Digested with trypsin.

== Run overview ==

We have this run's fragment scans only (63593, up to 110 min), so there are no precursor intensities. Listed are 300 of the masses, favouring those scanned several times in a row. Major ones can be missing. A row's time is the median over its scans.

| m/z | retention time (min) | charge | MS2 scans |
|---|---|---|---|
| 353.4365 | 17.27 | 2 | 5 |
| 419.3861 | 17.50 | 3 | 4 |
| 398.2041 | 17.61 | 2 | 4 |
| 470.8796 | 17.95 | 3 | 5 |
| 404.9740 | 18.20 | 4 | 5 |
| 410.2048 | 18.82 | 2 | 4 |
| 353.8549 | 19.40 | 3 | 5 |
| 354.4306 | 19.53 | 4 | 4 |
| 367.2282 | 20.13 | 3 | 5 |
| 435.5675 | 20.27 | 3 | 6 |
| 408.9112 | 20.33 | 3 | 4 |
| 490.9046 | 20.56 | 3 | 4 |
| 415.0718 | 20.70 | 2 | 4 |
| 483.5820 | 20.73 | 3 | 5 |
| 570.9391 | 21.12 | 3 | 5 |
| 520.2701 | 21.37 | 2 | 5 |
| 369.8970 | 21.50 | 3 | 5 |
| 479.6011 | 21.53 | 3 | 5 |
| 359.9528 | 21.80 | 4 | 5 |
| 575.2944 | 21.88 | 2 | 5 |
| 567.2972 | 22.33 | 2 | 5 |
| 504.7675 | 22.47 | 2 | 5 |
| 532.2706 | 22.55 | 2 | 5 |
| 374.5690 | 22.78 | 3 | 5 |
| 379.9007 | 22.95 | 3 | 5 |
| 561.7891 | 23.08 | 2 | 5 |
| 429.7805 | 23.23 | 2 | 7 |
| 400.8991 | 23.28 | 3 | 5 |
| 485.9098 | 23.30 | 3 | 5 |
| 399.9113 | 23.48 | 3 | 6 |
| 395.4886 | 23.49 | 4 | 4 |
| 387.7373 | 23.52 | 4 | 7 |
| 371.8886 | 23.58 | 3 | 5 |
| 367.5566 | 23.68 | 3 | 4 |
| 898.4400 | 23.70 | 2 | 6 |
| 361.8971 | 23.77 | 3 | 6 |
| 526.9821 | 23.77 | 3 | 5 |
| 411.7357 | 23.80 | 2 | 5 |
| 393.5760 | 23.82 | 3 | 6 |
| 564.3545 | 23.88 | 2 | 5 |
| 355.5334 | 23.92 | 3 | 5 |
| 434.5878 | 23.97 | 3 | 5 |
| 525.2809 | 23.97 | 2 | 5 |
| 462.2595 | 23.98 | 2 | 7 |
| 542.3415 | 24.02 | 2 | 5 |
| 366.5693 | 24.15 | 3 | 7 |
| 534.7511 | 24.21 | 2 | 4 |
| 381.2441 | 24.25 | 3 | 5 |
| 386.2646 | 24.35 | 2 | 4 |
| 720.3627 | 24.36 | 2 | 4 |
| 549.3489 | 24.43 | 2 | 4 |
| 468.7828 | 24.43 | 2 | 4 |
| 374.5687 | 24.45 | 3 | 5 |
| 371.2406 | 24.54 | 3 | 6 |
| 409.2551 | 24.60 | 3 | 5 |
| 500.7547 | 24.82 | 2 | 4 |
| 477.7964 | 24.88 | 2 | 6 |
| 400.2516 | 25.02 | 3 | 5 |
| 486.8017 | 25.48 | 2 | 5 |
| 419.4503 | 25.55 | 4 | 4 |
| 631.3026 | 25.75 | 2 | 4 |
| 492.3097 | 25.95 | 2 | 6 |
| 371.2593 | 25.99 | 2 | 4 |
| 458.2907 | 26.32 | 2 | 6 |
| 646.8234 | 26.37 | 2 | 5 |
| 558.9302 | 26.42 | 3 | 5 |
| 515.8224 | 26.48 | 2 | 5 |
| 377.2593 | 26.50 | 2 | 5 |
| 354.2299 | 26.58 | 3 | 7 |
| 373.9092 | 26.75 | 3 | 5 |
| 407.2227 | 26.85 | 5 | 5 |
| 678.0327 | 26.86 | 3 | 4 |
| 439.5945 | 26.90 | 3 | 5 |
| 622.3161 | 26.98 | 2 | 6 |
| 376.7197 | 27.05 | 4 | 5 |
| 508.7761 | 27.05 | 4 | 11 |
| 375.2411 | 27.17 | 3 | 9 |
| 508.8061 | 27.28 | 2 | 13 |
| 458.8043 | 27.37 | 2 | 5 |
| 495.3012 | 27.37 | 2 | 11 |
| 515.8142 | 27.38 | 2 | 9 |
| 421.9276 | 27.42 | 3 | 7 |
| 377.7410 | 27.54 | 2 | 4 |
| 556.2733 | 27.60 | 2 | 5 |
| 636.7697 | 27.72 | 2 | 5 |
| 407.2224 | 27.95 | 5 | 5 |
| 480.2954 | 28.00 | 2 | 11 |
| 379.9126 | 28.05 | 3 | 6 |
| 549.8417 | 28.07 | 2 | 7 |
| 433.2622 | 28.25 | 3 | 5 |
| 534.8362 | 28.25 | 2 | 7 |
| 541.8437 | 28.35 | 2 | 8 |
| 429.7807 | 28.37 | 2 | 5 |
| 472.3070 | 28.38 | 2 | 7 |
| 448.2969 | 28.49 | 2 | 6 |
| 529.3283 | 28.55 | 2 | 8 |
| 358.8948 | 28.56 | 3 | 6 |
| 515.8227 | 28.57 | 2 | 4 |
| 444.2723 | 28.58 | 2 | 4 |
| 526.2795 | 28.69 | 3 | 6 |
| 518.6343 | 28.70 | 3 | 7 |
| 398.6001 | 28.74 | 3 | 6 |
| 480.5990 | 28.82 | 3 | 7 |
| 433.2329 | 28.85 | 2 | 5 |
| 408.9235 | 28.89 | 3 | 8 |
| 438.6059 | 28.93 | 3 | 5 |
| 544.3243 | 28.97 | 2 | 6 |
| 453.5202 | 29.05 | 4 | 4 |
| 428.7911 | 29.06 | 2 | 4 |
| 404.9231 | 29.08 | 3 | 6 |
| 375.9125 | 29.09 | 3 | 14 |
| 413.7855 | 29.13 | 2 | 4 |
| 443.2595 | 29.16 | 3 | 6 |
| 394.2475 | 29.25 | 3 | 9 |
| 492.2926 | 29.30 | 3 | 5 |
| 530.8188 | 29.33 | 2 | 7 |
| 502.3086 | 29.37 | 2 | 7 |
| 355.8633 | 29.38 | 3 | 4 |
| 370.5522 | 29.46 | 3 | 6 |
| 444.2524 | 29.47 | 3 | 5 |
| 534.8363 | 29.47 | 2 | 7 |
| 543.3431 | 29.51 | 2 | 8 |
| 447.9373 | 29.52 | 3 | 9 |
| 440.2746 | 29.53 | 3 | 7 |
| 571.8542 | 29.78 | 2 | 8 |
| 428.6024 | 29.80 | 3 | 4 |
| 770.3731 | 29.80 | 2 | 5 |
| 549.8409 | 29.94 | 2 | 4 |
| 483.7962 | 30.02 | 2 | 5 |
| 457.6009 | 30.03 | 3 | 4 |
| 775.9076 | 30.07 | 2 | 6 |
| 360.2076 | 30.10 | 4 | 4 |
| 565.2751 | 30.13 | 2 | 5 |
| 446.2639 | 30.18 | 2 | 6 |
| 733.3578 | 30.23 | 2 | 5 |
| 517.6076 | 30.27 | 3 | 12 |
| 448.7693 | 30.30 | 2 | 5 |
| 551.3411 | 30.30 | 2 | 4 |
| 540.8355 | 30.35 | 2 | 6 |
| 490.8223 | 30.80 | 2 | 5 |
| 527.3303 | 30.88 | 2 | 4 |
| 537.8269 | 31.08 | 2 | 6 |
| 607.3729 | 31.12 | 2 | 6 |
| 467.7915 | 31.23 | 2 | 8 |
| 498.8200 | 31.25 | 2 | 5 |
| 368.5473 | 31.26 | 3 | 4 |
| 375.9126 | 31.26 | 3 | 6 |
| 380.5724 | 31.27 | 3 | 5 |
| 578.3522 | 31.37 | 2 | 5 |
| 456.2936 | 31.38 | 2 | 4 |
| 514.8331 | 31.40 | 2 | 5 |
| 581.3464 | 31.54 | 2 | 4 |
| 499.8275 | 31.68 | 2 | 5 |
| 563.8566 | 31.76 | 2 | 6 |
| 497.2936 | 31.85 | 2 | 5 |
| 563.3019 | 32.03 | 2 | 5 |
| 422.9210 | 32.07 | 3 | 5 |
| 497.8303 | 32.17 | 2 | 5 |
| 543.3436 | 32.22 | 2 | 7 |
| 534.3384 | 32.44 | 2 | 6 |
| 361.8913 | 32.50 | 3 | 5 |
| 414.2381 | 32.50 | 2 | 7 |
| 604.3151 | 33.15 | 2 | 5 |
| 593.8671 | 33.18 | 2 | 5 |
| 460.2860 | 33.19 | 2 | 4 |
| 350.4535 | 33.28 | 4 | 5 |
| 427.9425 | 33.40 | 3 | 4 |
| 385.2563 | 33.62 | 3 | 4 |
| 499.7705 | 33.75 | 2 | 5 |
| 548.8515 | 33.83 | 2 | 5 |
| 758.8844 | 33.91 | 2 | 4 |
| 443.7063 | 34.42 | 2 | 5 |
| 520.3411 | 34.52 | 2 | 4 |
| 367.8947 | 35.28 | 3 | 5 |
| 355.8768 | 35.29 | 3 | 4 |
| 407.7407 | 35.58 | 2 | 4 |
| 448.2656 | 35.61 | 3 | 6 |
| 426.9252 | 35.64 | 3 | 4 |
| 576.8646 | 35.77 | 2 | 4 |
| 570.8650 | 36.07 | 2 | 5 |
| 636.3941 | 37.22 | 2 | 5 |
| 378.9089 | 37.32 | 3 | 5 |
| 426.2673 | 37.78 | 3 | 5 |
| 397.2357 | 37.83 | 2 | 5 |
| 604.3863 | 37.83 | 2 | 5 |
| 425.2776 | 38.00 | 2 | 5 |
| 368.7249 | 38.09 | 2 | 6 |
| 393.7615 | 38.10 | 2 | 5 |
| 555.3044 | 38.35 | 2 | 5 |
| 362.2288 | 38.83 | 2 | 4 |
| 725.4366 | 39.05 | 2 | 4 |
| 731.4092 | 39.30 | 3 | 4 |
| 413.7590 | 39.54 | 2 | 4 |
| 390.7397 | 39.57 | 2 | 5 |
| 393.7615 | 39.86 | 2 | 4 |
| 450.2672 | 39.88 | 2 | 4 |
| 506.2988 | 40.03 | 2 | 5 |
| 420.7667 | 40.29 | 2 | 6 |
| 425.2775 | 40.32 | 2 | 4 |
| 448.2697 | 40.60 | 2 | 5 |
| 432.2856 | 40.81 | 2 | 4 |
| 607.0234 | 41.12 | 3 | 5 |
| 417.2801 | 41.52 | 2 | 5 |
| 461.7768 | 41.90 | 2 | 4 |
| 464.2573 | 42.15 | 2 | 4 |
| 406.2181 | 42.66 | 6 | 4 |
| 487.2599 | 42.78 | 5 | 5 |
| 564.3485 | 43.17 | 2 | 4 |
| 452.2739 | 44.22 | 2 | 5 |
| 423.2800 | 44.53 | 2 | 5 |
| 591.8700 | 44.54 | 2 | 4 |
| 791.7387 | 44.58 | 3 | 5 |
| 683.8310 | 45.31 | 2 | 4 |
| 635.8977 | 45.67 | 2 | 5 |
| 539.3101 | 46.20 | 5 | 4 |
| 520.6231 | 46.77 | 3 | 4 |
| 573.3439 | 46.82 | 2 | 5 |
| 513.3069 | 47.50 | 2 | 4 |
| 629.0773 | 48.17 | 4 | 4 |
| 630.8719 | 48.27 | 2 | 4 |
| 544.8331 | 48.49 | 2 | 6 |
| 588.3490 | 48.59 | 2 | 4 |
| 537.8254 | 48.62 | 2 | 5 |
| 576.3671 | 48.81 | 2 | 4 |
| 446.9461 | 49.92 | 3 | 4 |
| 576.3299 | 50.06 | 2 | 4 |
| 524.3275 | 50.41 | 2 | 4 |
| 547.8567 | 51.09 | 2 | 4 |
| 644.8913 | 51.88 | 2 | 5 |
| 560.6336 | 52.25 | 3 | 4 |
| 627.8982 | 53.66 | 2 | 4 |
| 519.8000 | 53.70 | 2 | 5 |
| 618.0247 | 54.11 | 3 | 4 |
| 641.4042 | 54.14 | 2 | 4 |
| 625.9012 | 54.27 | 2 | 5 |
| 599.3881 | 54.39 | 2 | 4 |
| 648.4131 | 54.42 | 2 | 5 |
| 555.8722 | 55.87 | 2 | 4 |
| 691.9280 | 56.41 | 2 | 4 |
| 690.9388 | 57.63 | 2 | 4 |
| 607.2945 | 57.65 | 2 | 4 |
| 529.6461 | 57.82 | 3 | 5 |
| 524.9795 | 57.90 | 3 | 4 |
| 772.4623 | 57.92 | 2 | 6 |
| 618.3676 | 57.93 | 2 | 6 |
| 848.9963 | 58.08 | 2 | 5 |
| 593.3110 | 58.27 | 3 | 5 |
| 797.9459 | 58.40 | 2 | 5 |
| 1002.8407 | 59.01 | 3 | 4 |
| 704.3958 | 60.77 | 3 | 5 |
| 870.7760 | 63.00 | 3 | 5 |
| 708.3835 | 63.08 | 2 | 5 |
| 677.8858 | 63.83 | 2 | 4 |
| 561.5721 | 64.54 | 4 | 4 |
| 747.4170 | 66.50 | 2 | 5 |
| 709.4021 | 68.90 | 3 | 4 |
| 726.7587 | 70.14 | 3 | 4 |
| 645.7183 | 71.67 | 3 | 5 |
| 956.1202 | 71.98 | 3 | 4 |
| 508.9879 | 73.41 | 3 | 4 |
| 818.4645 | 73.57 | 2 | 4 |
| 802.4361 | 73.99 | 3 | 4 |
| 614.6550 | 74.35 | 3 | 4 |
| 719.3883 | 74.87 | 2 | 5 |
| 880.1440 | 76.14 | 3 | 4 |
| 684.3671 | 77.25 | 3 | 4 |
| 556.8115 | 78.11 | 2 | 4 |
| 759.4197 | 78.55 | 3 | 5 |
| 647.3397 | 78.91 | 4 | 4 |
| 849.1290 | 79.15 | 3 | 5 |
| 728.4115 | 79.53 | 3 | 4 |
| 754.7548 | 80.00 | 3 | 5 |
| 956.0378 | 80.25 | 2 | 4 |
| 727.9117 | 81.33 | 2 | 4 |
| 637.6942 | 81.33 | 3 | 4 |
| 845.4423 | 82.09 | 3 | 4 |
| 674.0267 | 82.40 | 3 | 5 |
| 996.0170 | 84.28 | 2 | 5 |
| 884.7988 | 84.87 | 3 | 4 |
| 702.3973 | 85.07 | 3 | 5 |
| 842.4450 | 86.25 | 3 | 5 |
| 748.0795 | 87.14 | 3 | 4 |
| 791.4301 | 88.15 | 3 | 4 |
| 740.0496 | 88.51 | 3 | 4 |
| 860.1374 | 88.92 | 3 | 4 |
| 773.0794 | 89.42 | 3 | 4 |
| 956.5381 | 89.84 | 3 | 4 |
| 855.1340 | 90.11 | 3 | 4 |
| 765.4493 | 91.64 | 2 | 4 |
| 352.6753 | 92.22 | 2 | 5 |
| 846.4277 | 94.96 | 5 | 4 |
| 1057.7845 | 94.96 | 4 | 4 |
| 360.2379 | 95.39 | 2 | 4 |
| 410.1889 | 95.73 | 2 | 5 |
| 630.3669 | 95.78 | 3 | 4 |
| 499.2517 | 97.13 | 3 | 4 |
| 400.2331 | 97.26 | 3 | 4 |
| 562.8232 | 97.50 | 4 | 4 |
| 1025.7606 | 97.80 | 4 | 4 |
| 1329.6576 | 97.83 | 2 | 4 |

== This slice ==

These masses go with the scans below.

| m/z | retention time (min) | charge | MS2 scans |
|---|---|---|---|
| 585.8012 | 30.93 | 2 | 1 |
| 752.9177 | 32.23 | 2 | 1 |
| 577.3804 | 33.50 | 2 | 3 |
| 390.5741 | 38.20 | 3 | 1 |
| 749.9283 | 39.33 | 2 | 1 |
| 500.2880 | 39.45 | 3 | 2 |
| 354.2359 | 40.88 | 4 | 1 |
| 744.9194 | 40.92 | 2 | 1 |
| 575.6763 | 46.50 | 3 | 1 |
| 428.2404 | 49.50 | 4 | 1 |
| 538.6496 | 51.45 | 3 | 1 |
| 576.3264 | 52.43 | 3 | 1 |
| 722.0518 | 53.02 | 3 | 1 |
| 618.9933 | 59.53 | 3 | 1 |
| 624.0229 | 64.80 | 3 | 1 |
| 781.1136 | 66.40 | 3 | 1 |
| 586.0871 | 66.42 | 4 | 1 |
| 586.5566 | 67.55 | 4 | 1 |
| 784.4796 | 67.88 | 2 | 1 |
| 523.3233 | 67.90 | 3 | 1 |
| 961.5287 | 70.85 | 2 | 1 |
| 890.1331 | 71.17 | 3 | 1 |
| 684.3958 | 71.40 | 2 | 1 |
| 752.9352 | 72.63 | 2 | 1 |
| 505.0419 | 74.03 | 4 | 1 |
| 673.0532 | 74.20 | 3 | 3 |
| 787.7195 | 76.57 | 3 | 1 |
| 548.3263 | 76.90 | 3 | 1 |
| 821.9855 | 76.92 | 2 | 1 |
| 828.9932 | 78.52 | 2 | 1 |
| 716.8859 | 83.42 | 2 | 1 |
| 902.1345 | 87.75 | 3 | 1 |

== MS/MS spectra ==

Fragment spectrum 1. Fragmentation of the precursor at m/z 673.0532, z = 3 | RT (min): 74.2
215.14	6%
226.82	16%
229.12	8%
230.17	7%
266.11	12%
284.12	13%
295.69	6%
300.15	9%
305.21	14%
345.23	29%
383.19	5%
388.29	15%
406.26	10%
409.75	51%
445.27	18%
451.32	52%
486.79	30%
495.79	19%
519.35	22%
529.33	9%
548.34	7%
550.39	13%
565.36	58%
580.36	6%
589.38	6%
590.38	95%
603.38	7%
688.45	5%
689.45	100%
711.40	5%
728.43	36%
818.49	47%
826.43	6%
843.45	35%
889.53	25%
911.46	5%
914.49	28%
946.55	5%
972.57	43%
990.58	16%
Fragment annotation:
mz,ion
689.45,b4
590.38,b3
565.36,y2
451.32,y1
818.49,b5
972.57,b7-H2O
728.43,y3
843.45,y4
914.49,y5
889.53,b6
519.35,b2
990.58,b7
305.21,intact tag
406.26,b1
300.15,internal-AVE
229.12,internal-VE
548.34,y2-NH3
826.43,y4-NH3
215.14,internal-TL
711.40,y3-NH3
Best match: [TMTpro]-TIAVEATLADYNK[TMTpro] (confidence 0.99)

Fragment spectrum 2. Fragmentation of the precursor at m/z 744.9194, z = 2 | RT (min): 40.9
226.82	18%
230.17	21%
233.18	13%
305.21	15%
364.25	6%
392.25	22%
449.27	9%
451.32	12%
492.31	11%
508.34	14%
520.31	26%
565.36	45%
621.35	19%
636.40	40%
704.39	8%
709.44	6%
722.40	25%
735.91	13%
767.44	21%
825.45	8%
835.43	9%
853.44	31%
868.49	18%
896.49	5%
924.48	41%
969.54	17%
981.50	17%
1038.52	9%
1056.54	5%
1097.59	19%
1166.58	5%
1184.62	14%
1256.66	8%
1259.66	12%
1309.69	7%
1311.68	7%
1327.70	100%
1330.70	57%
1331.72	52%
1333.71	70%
Fragment annotation:
mz,ion
565.36,y3
924.48,b7
636.40,y4
853.44,b6
520.31,b3
722.40,b5
392.25,b1
767.44,y5
621.35,b4
1097.59,y9
868.49,y6
969.54,y7
981.50,b8
305.21,intact tag
508.34,y2
735.91,parent-H2O++
451.32,y1
492.31,a3
1038.52,b9
835.43,b6-H2O
449.27,b2
704.39,b5-H2O
825.45,a6
364.25,a1
896.49,a7
Best match: [TMTpro]-SGATTMAGGK[TMTpro] (confidence 0.99)

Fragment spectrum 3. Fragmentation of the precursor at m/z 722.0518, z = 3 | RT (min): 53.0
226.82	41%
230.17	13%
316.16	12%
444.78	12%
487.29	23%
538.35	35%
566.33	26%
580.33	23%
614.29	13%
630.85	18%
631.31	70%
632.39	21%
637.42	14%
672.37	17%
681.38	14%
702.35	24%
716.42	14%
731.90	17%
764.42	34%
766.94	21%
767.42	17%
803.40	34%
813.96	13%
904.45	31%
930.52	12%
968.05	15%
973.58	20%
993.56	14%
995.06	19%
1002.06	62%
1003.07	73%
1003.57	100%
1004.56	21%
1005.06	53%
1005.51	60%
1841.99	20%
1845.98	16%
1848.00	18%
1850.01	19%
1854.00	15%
Fragment annotation:
mz,ion
631.31,y6
803.40,y8
904.45,y9
702.35,y7
487.29,b6++
580.33,b7++
973.58,b6
630.85,b8++
672.37,b9-H2O++
731.90,b10++
767.42,b11++
681.38,b9++
614.29,y6-NH3
316.16,y6++
Best match: [TMTpro]-RVENLGWTTTAPASNSR (confidence 0.90)

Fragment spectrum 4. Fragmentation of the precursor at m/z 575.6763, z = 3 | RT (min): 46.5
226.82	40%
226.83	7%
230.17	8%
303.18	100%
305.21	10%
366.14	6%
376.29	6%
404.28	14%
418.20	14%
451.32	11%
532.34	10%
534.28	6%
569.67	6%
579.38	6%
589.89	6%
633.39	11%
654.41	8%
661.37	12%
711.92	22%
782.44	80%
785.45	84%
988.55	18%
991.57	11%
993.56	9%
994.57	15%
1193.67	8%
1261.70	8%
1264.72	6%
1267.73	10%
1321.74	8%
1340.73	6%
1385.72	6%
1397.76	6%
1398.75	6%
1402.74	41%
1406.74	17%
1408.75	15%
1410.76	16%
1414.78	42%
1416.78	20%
Fragment annotation:
mz,ion
303.18,y3
711.92,b7++
418.20,y4
404.28,b1
661.37,y9++
633.39,b3
305.21,intact tag
532.34,b2
1193.67,y8
1321.74,y9
654.41,b6++
569.67,parent-H2O+++
376.29,a1
589.89,b5++
Best match: [TMTpro]-VQTIK[TMTpro]EDGAR (confidence 0.99)

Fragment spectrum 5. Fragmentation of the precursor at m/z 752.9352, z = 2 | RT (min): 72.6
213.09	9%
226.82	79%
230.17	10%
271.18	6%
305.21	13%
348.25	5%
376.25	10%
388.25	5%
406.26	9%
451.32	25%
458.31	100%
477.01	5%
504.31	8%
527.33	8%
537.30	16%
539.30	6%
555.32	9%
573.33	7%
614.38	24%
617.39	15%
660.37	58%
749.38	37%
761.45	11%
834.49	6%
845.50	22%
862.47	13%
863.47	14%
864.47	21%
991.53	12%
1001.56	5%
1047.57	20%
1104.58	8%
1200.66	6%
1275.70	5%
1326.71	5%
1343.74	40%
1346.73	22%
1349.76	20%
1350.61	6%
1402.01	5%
Fragment annotation:
mz,ion
458.31,y4
660.37,y6
845.50,b5
617.39,b3
305.21,intact tag
376.25,b1
555.32,y5-H2O
504.31,b2
1104.58,b8
573.33,y5
271.18,y2-NH3
1001.56,y9
348.25,a1
Best match: [TMTpro]-AQLLDSDGLLR (confidence 0.99)

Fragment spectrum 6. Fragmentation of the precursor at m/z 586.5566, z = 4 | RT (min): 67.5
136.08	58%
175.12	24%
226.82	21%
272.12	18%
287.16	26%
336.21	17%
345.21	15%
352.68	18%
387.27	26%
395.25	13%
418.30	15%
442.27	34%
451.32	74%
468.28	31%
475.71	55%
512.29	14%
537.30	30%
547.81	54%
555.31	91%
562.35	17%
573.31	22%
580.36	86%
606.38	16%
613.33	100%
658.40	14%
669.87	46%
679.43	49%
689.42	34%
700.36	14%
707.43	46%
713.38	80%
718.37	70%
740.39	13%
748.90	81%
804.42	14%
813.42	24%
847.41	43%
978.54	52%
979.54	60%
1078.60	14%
Fragment annotation:
mz,ion
613.33,y10++
555.31,b2
748.90,y13++
713.38,y12++
718.37,b3
136.08,immonium Y
547.81,y9++
669.87,y11++
847.41,b4
468.28,b1
537.30,b2-H2O
387.27,y3
175.12,y1
813.42,y14++
804.42,y14-H2O++
700.36,b3-H2O
512.29,y8++
658.40,y5
740.39,y13-NH3++
Best match: [TMTpro]-YSYEASLMALHDRDVIR (confidence 0.99)
Another precursor seems to contribute: [TMTpro]-LSTTVGDVVEK[TMTpro]/3 at m/z 586.02, with y1 451.32, y2 580.36, b3 606.38, y3 679.43, b4 707.43, b7 978.54

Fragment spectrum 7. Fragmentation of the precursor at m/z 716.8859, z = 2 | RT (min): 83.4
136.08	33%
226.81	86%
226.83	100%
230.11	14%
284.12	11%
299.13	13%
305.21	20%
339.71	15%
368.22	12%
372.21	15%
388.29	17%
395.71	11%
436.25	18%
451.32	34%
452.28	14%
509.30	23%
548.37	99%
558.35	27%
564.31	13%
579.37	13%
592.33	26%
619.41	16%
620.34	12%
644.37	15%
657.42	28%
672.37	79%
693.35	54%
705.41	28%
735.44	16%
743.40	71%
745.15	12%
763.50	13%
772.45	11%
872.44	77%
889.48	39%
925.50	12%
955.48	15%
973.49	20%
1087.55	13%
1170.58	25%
Fragment annotation:
mz,ion
672.37,b3
872.44,b5
743.40,b4
136.08,immonium Y
1170.58,b8-H2O
509.30,b2
305.21,intact tag
973.49,b6
644.37,a3
955.48,b6-H2O
452.28,b1
Best match: [TMTpro]-FGYAETQSLI (confidence 0.99)

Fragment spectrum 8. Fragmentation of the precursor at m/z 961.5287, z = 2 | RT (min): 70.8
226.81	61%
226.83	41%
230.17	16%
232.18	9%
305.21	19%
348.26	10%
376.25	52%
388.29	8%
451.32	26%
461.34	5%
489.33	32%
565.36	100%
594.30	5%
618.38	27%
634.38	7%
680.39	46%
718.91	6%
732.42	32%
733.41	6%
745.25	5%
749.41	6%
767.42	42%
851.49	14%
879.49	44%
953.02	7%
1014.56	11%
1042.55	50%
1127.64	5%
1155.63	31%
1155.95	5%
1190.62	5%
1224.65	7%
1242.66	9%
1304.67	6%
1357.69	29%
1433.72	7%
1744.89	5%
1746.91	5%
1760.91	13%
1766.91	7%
Fragment annotation:
mz,ion
565.36,y2
376.25,b1
1042.55,b6
680.39,y3
879.49,b5
767.42,y4
732.42,b4
489.33,b2
1155.63,b7
1357.69,b9
618.38,b3
451.32,y1
305.21,intact tag
851.49,a5
1014.56,a6
348.26,a1
1242.66,b8
953.02,parent-NH3++
1433.72,y9
1224.65,b8-H2O
1304.67,y8
749.41,y4-H2O
461.34,a2
1127.64,a7
Best match: [TMTpro]-AIENFYISN[Deamidated]NK[TMTpro] (confidence 0.99)

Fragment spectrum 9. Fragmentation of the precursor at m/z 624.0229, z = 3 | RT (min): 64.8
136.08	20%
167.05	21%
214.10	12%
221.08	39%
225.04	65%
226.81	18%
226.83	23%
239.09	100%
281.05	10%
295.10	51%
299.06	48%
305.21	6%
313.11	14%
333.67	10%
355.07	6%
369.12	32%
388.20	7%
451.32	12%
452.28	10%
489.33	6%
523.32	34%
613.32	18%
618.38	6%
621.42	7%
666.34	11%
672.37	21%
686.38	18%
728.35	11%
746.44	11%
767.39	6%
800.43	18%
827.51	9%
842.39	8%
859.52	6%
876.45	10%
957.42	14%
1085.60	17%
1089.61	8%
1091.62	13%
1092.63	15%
Fragment annotation:
mz,ion
136.08,immonium Y
451.32,y1
1089.61,y7
489.33,b2
305.21,intact tag
Best match: [TMTpro]-ALYEHLGTTEK[TMTpro] (confidence 0.20); [TMTpro]-ALEAGANDYLPK[TMTpro] (confidence 0.10); none of these (confidence 0.70)

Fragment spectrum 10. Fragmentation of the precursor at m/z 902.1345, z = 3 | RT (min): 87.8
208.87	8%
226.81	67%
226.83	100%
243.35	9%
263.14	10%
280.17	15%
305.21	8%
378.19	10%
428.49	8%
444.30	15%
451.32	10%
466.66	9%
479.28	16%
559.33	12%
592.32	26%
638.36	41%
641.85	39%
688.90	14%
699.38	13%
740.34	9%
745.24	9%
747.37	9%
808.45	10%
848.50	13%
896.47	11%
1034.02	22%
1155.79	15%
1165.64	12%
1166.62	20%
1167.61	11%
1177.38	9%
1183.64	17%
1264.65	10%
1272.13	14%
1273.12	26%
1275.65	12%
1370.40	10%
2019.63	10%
Fragment annotation:
mz,ion
638.36,b2
641.85,y11++
592.32,y10++
1034.02,y18++
1166.62,y10-NH3
1183.64,y10
479.28,y8++
280.17,y4++
444.30,y3
699.38,y12++
848.50,b4
1165.64,y10-H2O
559.33,y4
305.21,intact tag
Best match: [TMTpro]-WFPLTENDDVPEGLLDDRLR (confidence 0.90)

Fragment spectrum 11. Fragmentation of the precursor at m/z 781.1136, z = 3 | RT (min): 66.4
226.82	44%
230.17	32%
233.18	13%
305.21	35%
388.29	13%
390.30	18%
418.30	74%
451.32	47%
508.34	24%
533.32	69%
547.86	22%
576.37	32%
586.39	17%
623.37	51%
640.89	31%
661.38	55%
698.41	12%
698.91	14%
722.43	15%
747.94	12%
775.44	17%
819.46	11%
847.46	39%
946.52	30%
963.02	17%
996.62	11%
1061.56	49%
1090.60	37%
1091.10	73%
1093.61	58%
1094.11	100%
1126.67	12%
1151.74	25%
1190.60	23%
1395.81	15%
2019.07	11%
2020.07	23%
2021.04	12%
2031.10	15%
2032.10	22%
Fragment annotation:
mz,ion
418.30,b1
533.32,b2
661.38,b3
1061.56,b6
451.32,y1
847.46,b4
305.21,intact tag
576.37,y5++
640.89,y6++
946.52,b5
1151.74,y5
1190.60,b7
547.86,y4++
390.30,a1
775.44,parent-NH3+++
1395.81,y7
698.91,y7++ isotope
747.94,y8++
698.41,y7++
819.46,a4
Best match: [TMTpro]-IDQWVDEGPNK[TMTpro]K[TMTpro] (confidence 0.99)

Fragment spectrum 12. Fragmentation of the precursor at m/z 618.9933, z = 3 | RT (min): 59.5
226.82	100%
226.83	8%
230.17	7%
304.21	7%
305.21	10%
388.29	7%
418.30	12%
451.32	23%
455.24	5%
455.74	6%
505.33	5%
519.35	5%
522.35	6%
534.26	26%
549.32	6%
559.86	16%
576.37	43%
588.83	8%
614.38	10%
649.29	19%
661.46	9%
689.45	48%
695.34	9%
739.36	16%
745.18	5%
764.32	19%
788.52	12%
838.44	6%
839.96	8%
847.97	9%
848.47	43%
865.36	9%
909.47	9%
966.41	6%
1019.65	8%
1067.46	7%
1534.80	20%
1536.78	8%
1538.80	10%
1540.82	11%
Fragment annotation: nothing assigned
Best match: no confident match

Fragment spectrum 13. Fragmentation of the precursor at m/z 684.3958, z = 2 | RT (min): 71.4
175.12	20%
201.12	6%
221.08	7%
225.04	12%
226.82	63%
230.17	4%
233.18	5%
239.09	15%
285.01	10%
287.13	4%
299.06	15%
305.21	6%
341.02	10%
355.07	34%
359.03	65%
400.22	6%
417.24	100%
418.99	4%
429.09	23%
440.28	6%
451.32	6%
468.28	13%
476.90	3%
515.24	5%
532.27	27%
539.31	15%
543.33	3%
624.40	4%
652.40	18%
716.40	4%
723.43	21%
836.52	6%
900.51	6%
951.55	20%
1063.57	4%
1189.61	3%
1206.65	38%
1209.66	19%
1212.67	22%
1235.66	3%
Fragment annotation:
mz,ion
417.24,y3
532.27,y4
723.43,b4
175.12,y1
951.55,b6
652.40,b3
539.31,b2
468.28,b1
305.21,intact tag
900.51,y8
836.52,b5
400.22,y3-NH3
440.28,a1
515.24,y4-NH3
287.13,y2-NH3
624.40,a3
716.40,y6
Best match: [TMTpro]-YAIALN[Deamidated]LER (confidence 0.99)

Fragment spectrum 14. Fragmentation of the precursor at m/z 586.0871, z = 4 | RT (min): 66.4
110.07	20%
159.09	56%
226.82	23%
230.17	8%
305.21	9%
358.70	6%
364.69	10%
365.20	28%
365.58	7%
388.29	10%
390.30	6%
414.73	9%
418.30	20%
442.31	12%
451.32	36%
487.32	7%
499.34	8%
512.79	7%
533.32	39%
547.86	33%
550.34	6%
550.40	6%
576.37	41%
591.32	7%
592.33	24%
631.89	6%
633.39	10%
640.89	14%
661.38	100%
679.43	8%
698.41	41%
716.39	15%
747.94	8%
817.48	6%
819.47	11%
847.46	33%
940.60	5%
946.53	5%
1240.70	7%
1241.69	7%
Same neutral mass as scan 11, in a different charge state and at about the same time. Shared peaks include that scan's b4, b5, y1, y4++, y5++, y6++, y7++ and y8++.
Fragment annotation:
mz,ion
661.38,b3
159.09,immonium W
698.41,y7++
576.37,y5++
533.32,b2
451.32,y1
547.86,y4++
847.46,b4
418.30,b1
640.89,y6++
442.31,y2++
819.47,a4
633.39,a3
305.21,intact tag
747.94,y8++
499.34,y3++
365.58,y4+++
390.30,a1
631.89,y6-H2O++
946.53,b5
Best match: [TMTpro]-IDQWVDEGPNK[TMTpro]K[TMTpro] (confidence 0.99)

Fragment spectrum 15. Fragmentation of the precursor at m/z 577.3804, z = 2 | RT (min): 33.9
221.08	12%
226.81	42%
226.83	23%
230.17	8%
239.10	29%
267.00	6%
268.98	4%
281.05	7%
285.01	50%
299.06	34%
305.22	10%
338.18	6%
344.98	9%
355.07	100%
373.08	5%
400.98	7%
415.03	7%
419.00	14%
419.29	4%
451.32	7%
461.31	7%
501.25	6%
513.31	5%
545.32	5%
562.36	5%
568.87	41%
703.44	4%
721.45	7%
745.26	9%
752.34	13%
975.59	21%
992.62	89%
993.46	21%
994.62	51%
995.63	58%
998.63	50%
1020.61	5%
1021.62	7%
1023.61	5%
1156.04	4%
Fragment annotation: nothing assigned
Best match: unknown

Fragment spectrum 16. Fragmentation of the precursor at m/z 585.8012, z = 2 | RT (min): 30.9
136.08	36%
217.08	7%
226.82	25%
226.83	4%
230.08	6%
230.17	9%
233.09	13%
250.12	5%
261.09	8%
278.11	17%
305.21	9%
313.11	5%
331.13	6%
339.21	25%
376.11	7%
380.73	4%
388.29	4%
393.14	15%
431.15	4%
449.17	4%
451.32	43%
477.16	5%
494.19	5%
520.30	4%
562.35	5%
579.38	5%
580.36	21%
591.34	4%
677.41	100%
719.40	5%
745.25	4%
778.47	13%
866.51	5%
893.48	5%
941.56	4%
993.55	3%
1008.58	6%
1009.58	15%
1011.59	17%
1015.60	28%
Fragment annotation:
mz,ion
677.41,y3
451.32,y1
136.08,immonium Y
580.36,y2
278.11,b2
393.14,b3
778.47,y4
305.21,intact tag
261.09,b2-NH3
217.08,internal-DT
376.11,b3-NH3
331.13,internal-NDT
230.08,internal-ND
562.35,y2-H2O
893.48,y5
313.11,internal-NDT-H2O
250.12,a2
494.19,b4
477.16,b4-NH3
380.73,y4-H2O++
Best match: YNDTPEK[TMTpro] (confidence 0.99)

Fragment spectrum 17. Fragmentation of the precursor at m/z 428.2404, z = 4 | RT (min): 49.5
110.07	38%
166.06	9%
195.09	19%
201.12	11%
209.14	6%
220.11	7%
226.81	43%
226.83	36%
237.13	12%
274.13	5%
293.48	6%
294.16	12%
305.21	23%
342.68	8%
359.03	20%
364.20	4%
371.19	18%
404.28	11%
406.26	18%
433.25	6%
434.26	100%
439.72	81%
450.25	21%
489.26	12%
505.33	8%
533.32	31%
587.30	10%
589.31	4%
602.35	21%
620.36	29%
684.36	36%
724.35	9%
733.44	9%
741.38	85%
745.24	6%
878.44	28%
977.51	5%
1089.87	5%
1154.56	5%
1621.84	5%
Fragment annotation:
mz,ion
434.26,b1
741.38,y6
439.72,y7++
110.07,immonium H
684.36,y5
533.32,b2
620.36,b3
878.44,y7
305.21,intact tag
450.25,y3
602.35,b3-H2O
195.09,internal-HG
406.26,a1
371.19,y6++
237.13,internal-VH
489.26,y8++
294.16,y4++
201.12,internal-SL
587.30,y4
733.44,b4
724.35,y6-NH3
342.68,y5++
505.33,a2
293.48,y7+++
209.14,internal-VH-CO
977.51,y8
364.20,y9+++
589.31,y10++
Best match: [TMTpro]-EVSLVHGPHFQR (confidence 0.99)

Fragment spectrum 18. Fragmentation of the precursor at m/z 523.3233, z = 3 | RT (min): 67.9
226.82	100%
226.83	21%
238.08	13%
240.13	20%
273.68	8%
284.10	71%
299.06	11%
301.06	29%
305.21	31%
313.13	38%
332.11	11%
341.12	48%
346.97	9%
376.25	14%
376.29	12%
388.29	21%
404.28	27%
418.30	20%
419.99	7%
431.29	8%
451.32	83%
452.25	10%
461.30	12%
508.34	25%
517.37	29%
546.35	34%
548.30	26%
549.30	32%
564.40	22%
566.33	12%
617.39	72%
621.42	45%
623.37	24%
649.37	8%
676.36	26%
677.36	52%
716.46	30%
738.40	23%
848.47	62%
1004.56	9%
Fragment annotation:
mz,ion
451.32,y1
848.47,b5
621.42,y3
305.21,intact tag
517.37,b2
404.28,b1
564.40,y2
376.29,a1
332.11,internal-SED
1004.56,b7
Best match: [TMTpro]-VISEDVGLK[TMTpro] (confidence 0.99)

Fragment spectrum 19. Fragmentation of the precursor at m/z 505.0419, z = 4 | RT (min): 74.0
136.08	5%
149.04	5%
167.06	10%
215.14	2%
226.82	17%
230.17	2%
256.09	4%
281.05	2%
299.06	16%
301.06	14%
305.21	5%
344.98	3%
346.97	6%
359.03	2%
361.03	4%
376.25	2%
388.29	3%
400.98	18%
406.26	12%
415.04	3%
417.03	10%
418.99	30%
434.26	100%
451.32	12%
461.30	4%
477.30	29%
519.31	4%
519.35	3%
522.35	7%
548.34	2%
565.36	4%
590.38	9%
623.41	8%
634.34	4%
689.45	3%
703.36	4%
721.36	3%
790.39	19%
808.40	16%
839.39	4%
The same neutral mass as scan 1, in a different charge state and at about the same time. Shared peaks include scan 1's b1, b2, b3, b4, y1 and y2.
Fragment annotation:
mz,ion
451.32,y1
406.26,b1
590.38,b3
136.08,immonium Y
305.21,intact tag
565.36,y2
519.35,b2
689.45,b4
548.34,y2-NH3
Best match: [TMTpro]-TIAVEATLADYNK[TMTpro] (confidence 0.90)

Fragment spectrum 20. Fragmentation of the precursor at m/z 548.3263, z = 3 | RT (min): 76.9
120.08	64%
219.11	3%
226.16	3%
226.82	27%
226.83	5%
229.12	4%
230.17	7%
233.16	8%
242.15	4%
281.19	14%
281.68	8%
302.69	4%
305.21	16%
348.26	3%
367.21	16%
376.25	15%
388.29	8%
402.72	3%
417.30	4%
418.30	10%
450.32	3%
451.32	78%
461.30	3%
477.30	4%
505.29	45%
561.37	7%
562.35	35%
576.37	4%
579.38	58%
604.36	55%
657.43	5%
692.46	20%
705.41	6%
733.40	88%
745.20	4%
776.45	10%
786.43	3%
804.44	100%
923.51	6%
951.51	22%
Fragment annotation:
mz,ion
804.44,b5
733.40,b4
451.32,y1
120.08,immonium F
579.38,y2
604.36,b3
505.29,b2
562.35,y2-NH3
951.51,b6
692.46,y3
305.21,intact tag
376.25,b1
776.45,a5
281.68,y2-NH3++
561.37,y2-H2O
705.41,a4
923.51,a6
576.37,a3
477.30,a2
242.15,internal-LQ
229.12,internal-EV
226.16,y1++
219.11,internal-AF
786.43,b5-H2O
348.26,a1
Best match: [TMTpro]-AEVEAFLQK[TMTpro] (confidence 0.99)

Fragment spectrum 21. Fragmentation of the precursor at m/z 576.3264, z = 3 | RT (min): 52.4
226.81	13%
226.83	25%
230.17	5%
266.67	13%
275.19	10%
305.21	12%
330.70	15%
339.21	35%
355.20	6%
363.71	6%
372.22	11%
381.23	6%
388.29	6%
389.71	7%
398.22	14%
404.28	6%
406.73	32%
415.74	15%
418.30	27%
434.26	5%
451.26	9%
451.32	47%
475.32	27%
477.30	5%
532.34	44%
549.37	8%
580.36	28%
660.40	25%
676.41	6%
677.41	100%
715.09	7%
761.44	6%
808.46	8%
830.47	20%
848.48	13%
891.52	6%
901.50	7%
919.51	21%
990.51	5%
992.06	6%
Fragment annotation:
mz,ion
677.41,y3
451.32,y1
532.34,b2
339.21,y3++
580.36,y2
418.30,b1
660.40,b3
919.51,b6
830.47,b5-H2O
848.48,b5
305.21,intact tag
808.46,y4
901.50,b6-H2O
761.44,b4
891.52,a6
Best match: [TMTpro]-INQTSAMPEK[TMTpro] (confidence 0.99)

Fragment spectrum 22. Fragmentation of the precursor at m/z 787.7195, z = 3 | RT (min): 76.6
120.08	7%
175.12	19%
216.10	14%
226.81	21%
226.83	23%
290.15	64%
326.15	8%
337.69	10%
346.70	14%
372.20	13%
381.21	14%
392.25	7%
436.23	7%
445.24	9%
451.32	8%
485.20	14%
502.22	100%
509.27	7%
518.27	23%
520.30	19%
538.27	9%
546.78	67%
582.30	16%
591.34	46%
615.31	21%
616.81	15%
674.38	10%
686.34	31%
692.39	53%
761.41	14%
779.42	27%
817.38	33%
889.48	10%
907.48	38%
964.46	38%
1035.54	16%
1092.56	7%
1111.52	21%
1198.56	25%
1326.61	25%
Fragment annotation:
mz,ion
502.22,y4
290.15,y2
692.39,b5
591.34,b4
907.48,b7
964.46,y8
817.38,y7
686.34,y6
779.42,b6
1198.56,y10
1326.61,y12
1111.52,y9
615.31,y5
520.30,b3
175.12,y1
1035.54,b8
761.41,b6-H2O
485.20,y4-NH3
216.10,internal-SQ
674.38,b5-H2O
120.08,immonium F
1092.56,b9
392.25,b1
Best match: [TMTpro]-SAGATSQQGASFFMAIPDDR (confidence 0.99)

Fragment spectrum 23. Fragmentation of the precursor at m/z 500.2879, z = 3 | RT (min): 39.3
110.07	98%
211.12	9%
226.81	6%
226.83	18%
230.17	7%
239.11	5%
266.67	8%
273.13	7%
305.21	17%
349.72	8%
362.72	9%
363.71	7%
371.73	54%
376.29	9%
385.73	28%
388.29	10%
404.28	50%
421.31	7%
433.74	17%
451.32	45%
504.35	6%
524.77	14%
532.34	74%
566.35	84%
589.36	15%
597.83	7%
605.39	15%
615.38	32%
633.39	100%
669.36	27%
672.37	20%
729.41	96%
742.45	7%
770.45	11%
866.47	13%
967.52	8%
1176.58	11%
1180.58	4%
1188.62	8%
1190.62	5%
Fragment annotation:
mz,ion
633.39,b3
110.07,immonium H
729.41,y3
566.35,y2
532.34,b2
404.28,b1
451.32,y1
615.38,b3-H2O
385.73,b4++
433.74,y4++
305.21,intact tag
605.39,a3
524.77,b6++
866.47,y4
770.45,b4
376.29,a1
211.12,internal-TH-CO
967.52,y5
742.45,a4
504.35,a2
239.11,internal-TH
Best match: [TMTpro]-VQTHYDK[TMTpro] (confidence 0.99)

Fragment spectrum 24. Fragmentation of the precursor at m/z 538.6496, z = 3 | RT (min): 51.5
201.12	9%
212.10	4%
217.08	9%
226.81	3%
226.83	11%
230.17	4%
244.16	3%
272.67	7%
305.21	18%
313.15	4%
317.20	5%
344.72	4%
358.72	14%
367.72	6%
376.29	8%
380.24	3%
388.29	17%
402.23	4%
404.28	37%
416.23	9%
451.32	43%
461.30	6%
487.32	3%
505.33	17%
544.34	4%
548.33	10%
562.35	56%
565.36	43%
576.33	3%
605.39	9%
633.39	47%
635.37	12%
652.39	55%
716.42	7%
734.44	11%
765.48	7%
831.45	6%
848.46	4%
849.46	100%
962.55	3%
Fragment annotation:
mz,ion
849.46,b6
562.35,b3
652.39,y3
633.39,b4
565.36,y2
451.32,y1
404.28,b1
305.21,intact tag
505.33,b2
635.37,y3-NH3
734.44,b5
548.33,y2-NH3
605.39,a4
201.12,internal-LS
217.08,internal-TD
376.29,a1
716.42,b5-H2O
765.48,y4
831.45,b6-H2O
544.34,b3-H2O
962.55,b7
487.32,b2-H2O
Best match: [TMTpro]-VTGATDLSNK[TMTpro] (confidence 0.99)

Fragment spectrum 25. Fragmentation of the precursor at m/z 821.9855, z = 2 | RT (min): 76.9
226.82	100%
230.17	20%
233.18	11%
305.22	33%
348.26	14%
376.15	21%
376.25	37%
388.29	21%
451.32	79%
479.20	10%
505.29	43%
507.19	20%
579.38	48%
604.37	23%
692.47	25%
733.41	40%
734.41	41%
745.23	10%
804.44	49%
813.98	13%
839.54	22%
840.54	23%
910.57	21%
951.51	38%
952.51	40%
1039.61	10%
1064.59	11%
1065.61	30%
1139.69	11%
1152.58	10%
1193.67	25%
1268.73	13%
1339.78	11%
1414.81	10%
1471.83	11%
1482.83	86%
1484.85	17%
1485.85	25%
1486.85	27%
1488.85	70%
The same neutral mass as scan 20, at another charge and at about the same time. Recurring here: scan 20's b2, b3, b4, b5, b6, y1, y2 and y3.
Fragment annotation:
mz,ion
451.32,y1
804.44,b5
579.38,y2
505.29,b2
733.41,b4
952.51,b6 isotope
951.51,b6
376.25,b1
305.22,intact tag
692.47,y3
840.54,y4 isotope
604.37,b3
839.54,y4
910.57,y5
348.26,a1
1064.59,b7
1039.61,y6
Best match: [TMTpro]-AEVEAFLQK[TMTpro] (confidence 0.99)

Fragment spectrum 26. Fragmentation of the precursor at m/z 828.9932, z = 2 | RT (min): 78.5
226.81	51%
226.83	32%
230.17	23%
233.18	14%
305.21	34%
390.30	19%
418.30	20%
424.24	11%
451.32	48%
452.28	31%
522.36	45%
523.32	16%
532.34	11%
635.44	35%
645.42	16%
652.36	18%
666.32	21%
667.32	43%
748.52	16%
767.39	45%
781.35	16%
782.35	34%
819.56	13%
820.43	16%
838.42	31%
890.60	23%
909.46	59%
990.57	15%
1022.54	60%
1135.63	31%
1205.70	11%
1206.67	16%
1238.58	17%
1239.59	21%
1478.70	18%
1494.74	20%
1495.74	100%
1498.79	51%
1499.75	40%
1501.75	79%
Fragment annotation:
mz,ion
1022.54,b7
909.46,b6
451.32,y1
767.39,b4
522.36,y2
635.44,y3
305.21,intact tag
452.28,b1
838.42,b5
1135.63,b8
890.60,y6
652.36,b3
523.32,b2
1206.67,b9
748.52,y4
819.56,y5
1205.70,y9
Best match: [TMTpro]-FAEDAALLAK[TMTpro] (confidence 0.99)

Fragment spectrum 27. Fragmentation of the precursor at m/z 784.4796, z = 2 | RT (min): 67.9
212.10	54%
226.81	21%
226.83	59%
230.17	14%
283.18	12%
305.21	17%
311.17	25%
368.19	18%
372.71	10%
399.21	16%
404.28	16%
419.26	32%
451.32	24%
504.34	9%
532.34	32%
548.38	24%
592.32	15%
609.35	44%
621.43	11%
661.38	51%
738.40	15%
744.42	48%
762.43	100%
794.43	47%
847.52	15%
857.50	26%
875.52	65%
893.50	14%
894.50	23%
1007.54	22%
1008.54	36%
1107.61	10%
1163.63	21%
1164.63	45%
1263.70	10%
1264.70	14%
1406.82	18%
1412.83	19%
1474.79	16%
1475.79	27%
The same neutral mass as scan 18, in a different charge state and at about the same time. The peaks in common include scan 18's b1, y1 and y3.
Fragment annotation:
mz,ion
451.32,y1
305.21,intact tag
404.28,b1
621.43,y3
Best match: [TMTpro]-VISEDVGLK[TMTpro] (confidence 0.50); none of these (confidence 0.50)
Another precursor seems to contribute: [TMTpro]-NLETIPNVGVNVGQPISHR/3 at m/z 783.44, with y3 399.21, b2 532.34, y5 609.35, b3 661.38, b4 762.43, y7 794.43, b5 875.52, y8 893.50, y9 1007.54, y11 1163.63

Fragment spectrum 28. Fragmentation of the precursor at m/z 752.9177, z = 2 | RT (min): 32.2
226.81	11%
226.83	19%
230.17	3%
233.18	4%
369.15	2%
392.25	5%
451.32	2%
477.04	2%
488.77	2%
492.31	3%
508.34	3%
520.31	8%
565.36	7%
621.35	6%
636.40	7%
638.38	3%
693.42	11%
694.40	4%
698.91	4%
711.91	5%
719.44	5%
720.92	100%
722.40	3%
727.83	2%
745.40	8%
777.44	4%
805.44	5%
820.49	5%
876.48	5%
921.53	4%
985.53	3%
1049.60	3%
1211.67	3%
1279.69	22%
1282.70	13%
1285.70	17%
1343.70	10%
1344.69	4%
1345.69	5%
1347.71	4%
Compared with scan 2, this peptide measures about 16.00 Da heavier. The peaks in common include scan 2's b1, b3, b4, b5, y1, y2, y3 and y4. Moved by the same mass: scan 2's y7 to 985.53.
Fragment annotation:
mz,ion
720.92,parent-CH4SO++
520.31,b3
636.40,y4
565.36,y3
621.35,b4
392.25,b1
719.44,y5-CH4SO
876.48,b7-CH4SO
805.44,b6-CH4SO
820.49,y6-CH4SO
694.40,a5
921.53,y7-CH4SO
722.40,b5
508.34,y2
492.31,a3
1049.60,y9-CH4SO
985.53,y7
451.32,y1
Best match: [TMTpro]-SGATTM[Oxidation]AGGK[TMTpro] (confidence 0.90)

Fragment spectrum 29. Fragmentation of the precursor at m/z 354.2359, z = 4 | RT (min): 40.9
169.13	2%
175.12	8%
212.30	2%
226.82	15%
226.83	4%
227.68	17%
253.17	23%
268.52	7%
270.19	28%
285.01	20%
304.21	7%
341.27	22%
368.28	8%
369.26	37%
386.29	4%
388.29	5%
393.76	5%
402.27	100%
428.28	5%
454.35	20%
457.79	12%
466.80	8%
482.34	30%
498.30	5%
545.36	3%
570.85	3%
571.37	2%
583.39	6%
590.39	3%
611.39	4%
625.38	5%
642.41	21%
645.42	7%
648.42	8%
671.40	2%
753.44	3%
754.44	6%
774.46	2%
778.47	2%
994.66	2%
Fragment annotation:
mz,ion
402.27,y4++
369.26,b3
482.34,b4
270.19,b2
253.17,b2-NH3
341.27,a3
642.41,y8-NH3++
454.35,a4
457.79,y5-H2O++
175.12,y1
466.80,y5++
268.52,y4+++
304.21,y2++
583.39,a5
393.76,y4-NH3++
498.30,internal-RVIE
611.39,b5
590.39,y2-NH3
Best match: IRVIEPVK[TMTpro]R (confidence 0.99)

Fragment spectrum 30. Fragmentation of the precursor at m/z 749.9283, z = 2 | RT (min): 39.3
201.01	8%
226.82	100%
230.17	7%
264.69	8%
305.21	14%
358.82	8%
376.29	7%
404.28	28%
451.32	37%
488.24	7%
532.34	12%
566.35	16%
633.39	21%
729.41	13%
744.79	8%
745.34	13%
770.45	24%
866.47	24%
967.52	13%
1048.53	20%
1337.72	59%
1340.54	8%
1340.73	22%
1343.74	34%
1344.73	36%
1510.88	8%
The same neutral mass as scan 23, at another charge and at about the same time. Shared peaks include that scan's b2, b3, b4, y1, y2, y3, y4 and y5.
Fragment annotation:
mz,ion
451.32,y1
404.28,b1
866.47,y4
770.45,b4
633.39,b3
1048.53,b6
566.35,y2
305.21,intact tag
967.52,y5
729.41,y3
532.34,b2
376.29,a1
Best match: [TMTpro]-VQTHYDK[TMTpro] (confidence 0.99)

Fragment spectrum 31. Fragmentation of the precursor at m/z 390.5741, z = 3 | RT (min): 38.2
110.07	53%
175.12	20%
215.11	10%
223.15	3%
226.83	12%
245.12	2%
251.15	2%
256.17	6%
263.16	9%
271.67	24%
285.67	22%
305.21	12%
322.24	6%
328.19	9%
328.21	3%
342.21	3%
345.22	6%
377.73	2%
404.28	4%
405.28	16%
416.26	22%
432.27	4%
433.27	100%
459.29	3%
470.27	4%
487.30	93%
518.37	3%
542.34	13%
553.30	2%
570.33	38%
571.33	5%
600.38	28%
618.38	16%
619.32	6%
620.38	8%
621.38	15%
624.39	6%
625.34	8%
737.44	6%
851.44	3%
Fragment annotation:
mz,ion
433.27,b1
487.30,y5
110.07,immonium H
570.33,b2
600.38,y6
285.67,b2++
416.26,y4
175.12,y1
405.28,a1
542.34,a2
305.21,intact tag
215.11,y2-NH3
328.19,y3-NH3
345.22,y3
737.44,y7
256.17,internal-IAA
470.27,y5-NH3
223.15,internal-HI-CO
342.21,b3++
377.73,b4++
251.15,internal-HI
553.30,b2-NH3
Best match: [TMTpro]-QHIAALGR (confidence 0.99)

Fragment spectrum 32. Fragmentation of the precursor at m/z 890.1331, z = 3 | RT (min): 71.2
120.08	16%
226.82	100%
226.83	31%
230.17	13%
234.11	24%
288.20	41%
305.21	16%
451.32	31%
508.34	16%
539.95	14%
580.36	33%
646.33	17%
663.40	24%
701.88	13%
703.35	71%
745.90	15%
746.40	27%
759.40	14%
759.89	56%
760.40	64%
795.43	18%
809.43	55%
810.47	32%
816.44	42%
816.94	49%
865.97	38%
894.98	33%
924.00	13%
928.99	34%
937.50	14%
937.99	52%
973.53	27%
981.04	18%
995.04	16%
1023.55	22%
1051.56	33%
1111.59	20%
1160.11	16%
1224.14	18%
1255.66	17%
Fragment annotation:
mz,ion
703.35,b9++
760.40,b10++ isotope
759.89,b10++
816.94,b11++ isotope
816.44,b11++
580.36,y2
451.32,y1
973.53,y5-CH4SO
663.40,y3-CH4SO
646.33,b8++
120.08,immonium F
305.21,intact tag
937.50,b5
Best match: [TMTpro]-RYPSEPQENLLYFM[Oxidation]EK[TMTpro] (confidence 0.90)

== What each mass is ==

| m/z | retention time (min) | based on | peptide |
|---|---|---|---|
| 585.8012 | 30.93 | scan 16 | YNDTPEK[TMTpro] |
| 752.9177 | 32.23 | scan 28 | [TMTpro]-SGATTM[Oxidation]AGGK[TMTpro] |
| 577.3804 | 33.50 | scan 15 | unlabelled |
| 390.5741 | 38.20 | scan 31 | [TMTpro]-QHIAALGR |
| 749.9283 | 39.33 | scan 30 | [TMTpro]-VQTHYDK[TMTpro] |
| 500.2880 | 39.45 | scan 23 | [TMTpro]-VQTHYDK[TMTpro] |
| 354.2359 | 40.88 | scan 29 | IRVIEPVK[TMTpro]R |
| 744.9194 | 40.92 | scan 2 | [TMTpro]-SGATTMAGGK[TMTpro] |
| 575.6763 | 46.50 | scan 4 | [TMTpro]-VQTIK[TMTpro]EDGAR |
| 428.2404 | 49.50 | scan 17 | [TMTpro]-EVSLVHGPHFQR |
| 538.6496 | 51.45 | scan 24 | [TMTpro]-VTGATDLSNK[TMTpro] |
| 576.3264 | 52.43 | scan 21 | [TMTpro]-INQTSAMPEK[TMTpro] |
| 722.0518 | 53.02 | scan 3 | [TMTpro]-RVENLGWTTTAPASNSR |
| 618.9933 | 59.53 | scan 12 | unlabelled |
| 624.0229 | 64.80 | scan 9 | [TMTpro]-ALYEHLGTTEK[TMTpro] (only a guess) |
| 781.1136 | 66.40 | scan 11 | [TMTpro]-IDQWVDEGPNK[TMTpro]K[TMTpro] |
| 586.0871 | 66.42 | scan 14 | [TMTpro]-IDQWVDEGPNK[TMTpro]K[TMTpro] |
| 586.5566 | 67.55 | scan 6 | [TMTpro]-YSYEASLMALHDRDVIR |
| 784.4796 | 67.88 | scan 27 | [TMTpro]-VISEDVGLK[TMTpro] (uncertain) |
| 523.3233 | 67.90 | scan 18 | [TMTpro]-VISEDVGLK[TMTpro] |
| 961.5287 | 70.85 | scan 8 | [TMTpro]-AIENFYISN[Deamidated]NK[TMTpro] |
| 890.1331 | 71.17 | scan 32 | [TMTpro]-RYPSEPQENLLYFM[Oxidation]EK[TMTpro] |
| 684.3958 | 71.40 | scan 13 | [TMTpro]-YAIALN[Deamidated]LER |
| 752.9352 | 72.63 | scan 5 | [TMTpro]-AQLLDSDGLLR |
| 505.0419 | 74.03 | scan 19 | [TMTpro]-TIAVEATLADYNK[TMTpro] |
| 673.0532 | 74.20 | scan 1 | [TMTpro]-TIAVEATLADYNK[TMTpro] |
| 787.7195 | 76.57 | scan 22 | [TMTpro]-SAGATSQQGASFFMAIPDDR |
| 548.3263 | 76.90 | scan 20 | [TMTpro]-AEVEAFLQK[TMTpro] |
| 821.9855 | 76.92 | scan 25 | [TMTpro]-AEVEAFLQK[TMTpro] |
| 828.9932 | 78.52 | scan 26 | [TMTpro]-FAEDAALLAK[TMTpro] |
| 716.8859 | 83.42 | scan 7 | [TMTpro]-FGYAETQSLI |
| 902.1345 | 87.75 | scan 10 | [TMTpro]-WFPLTENDDVPEGLLDDRLR |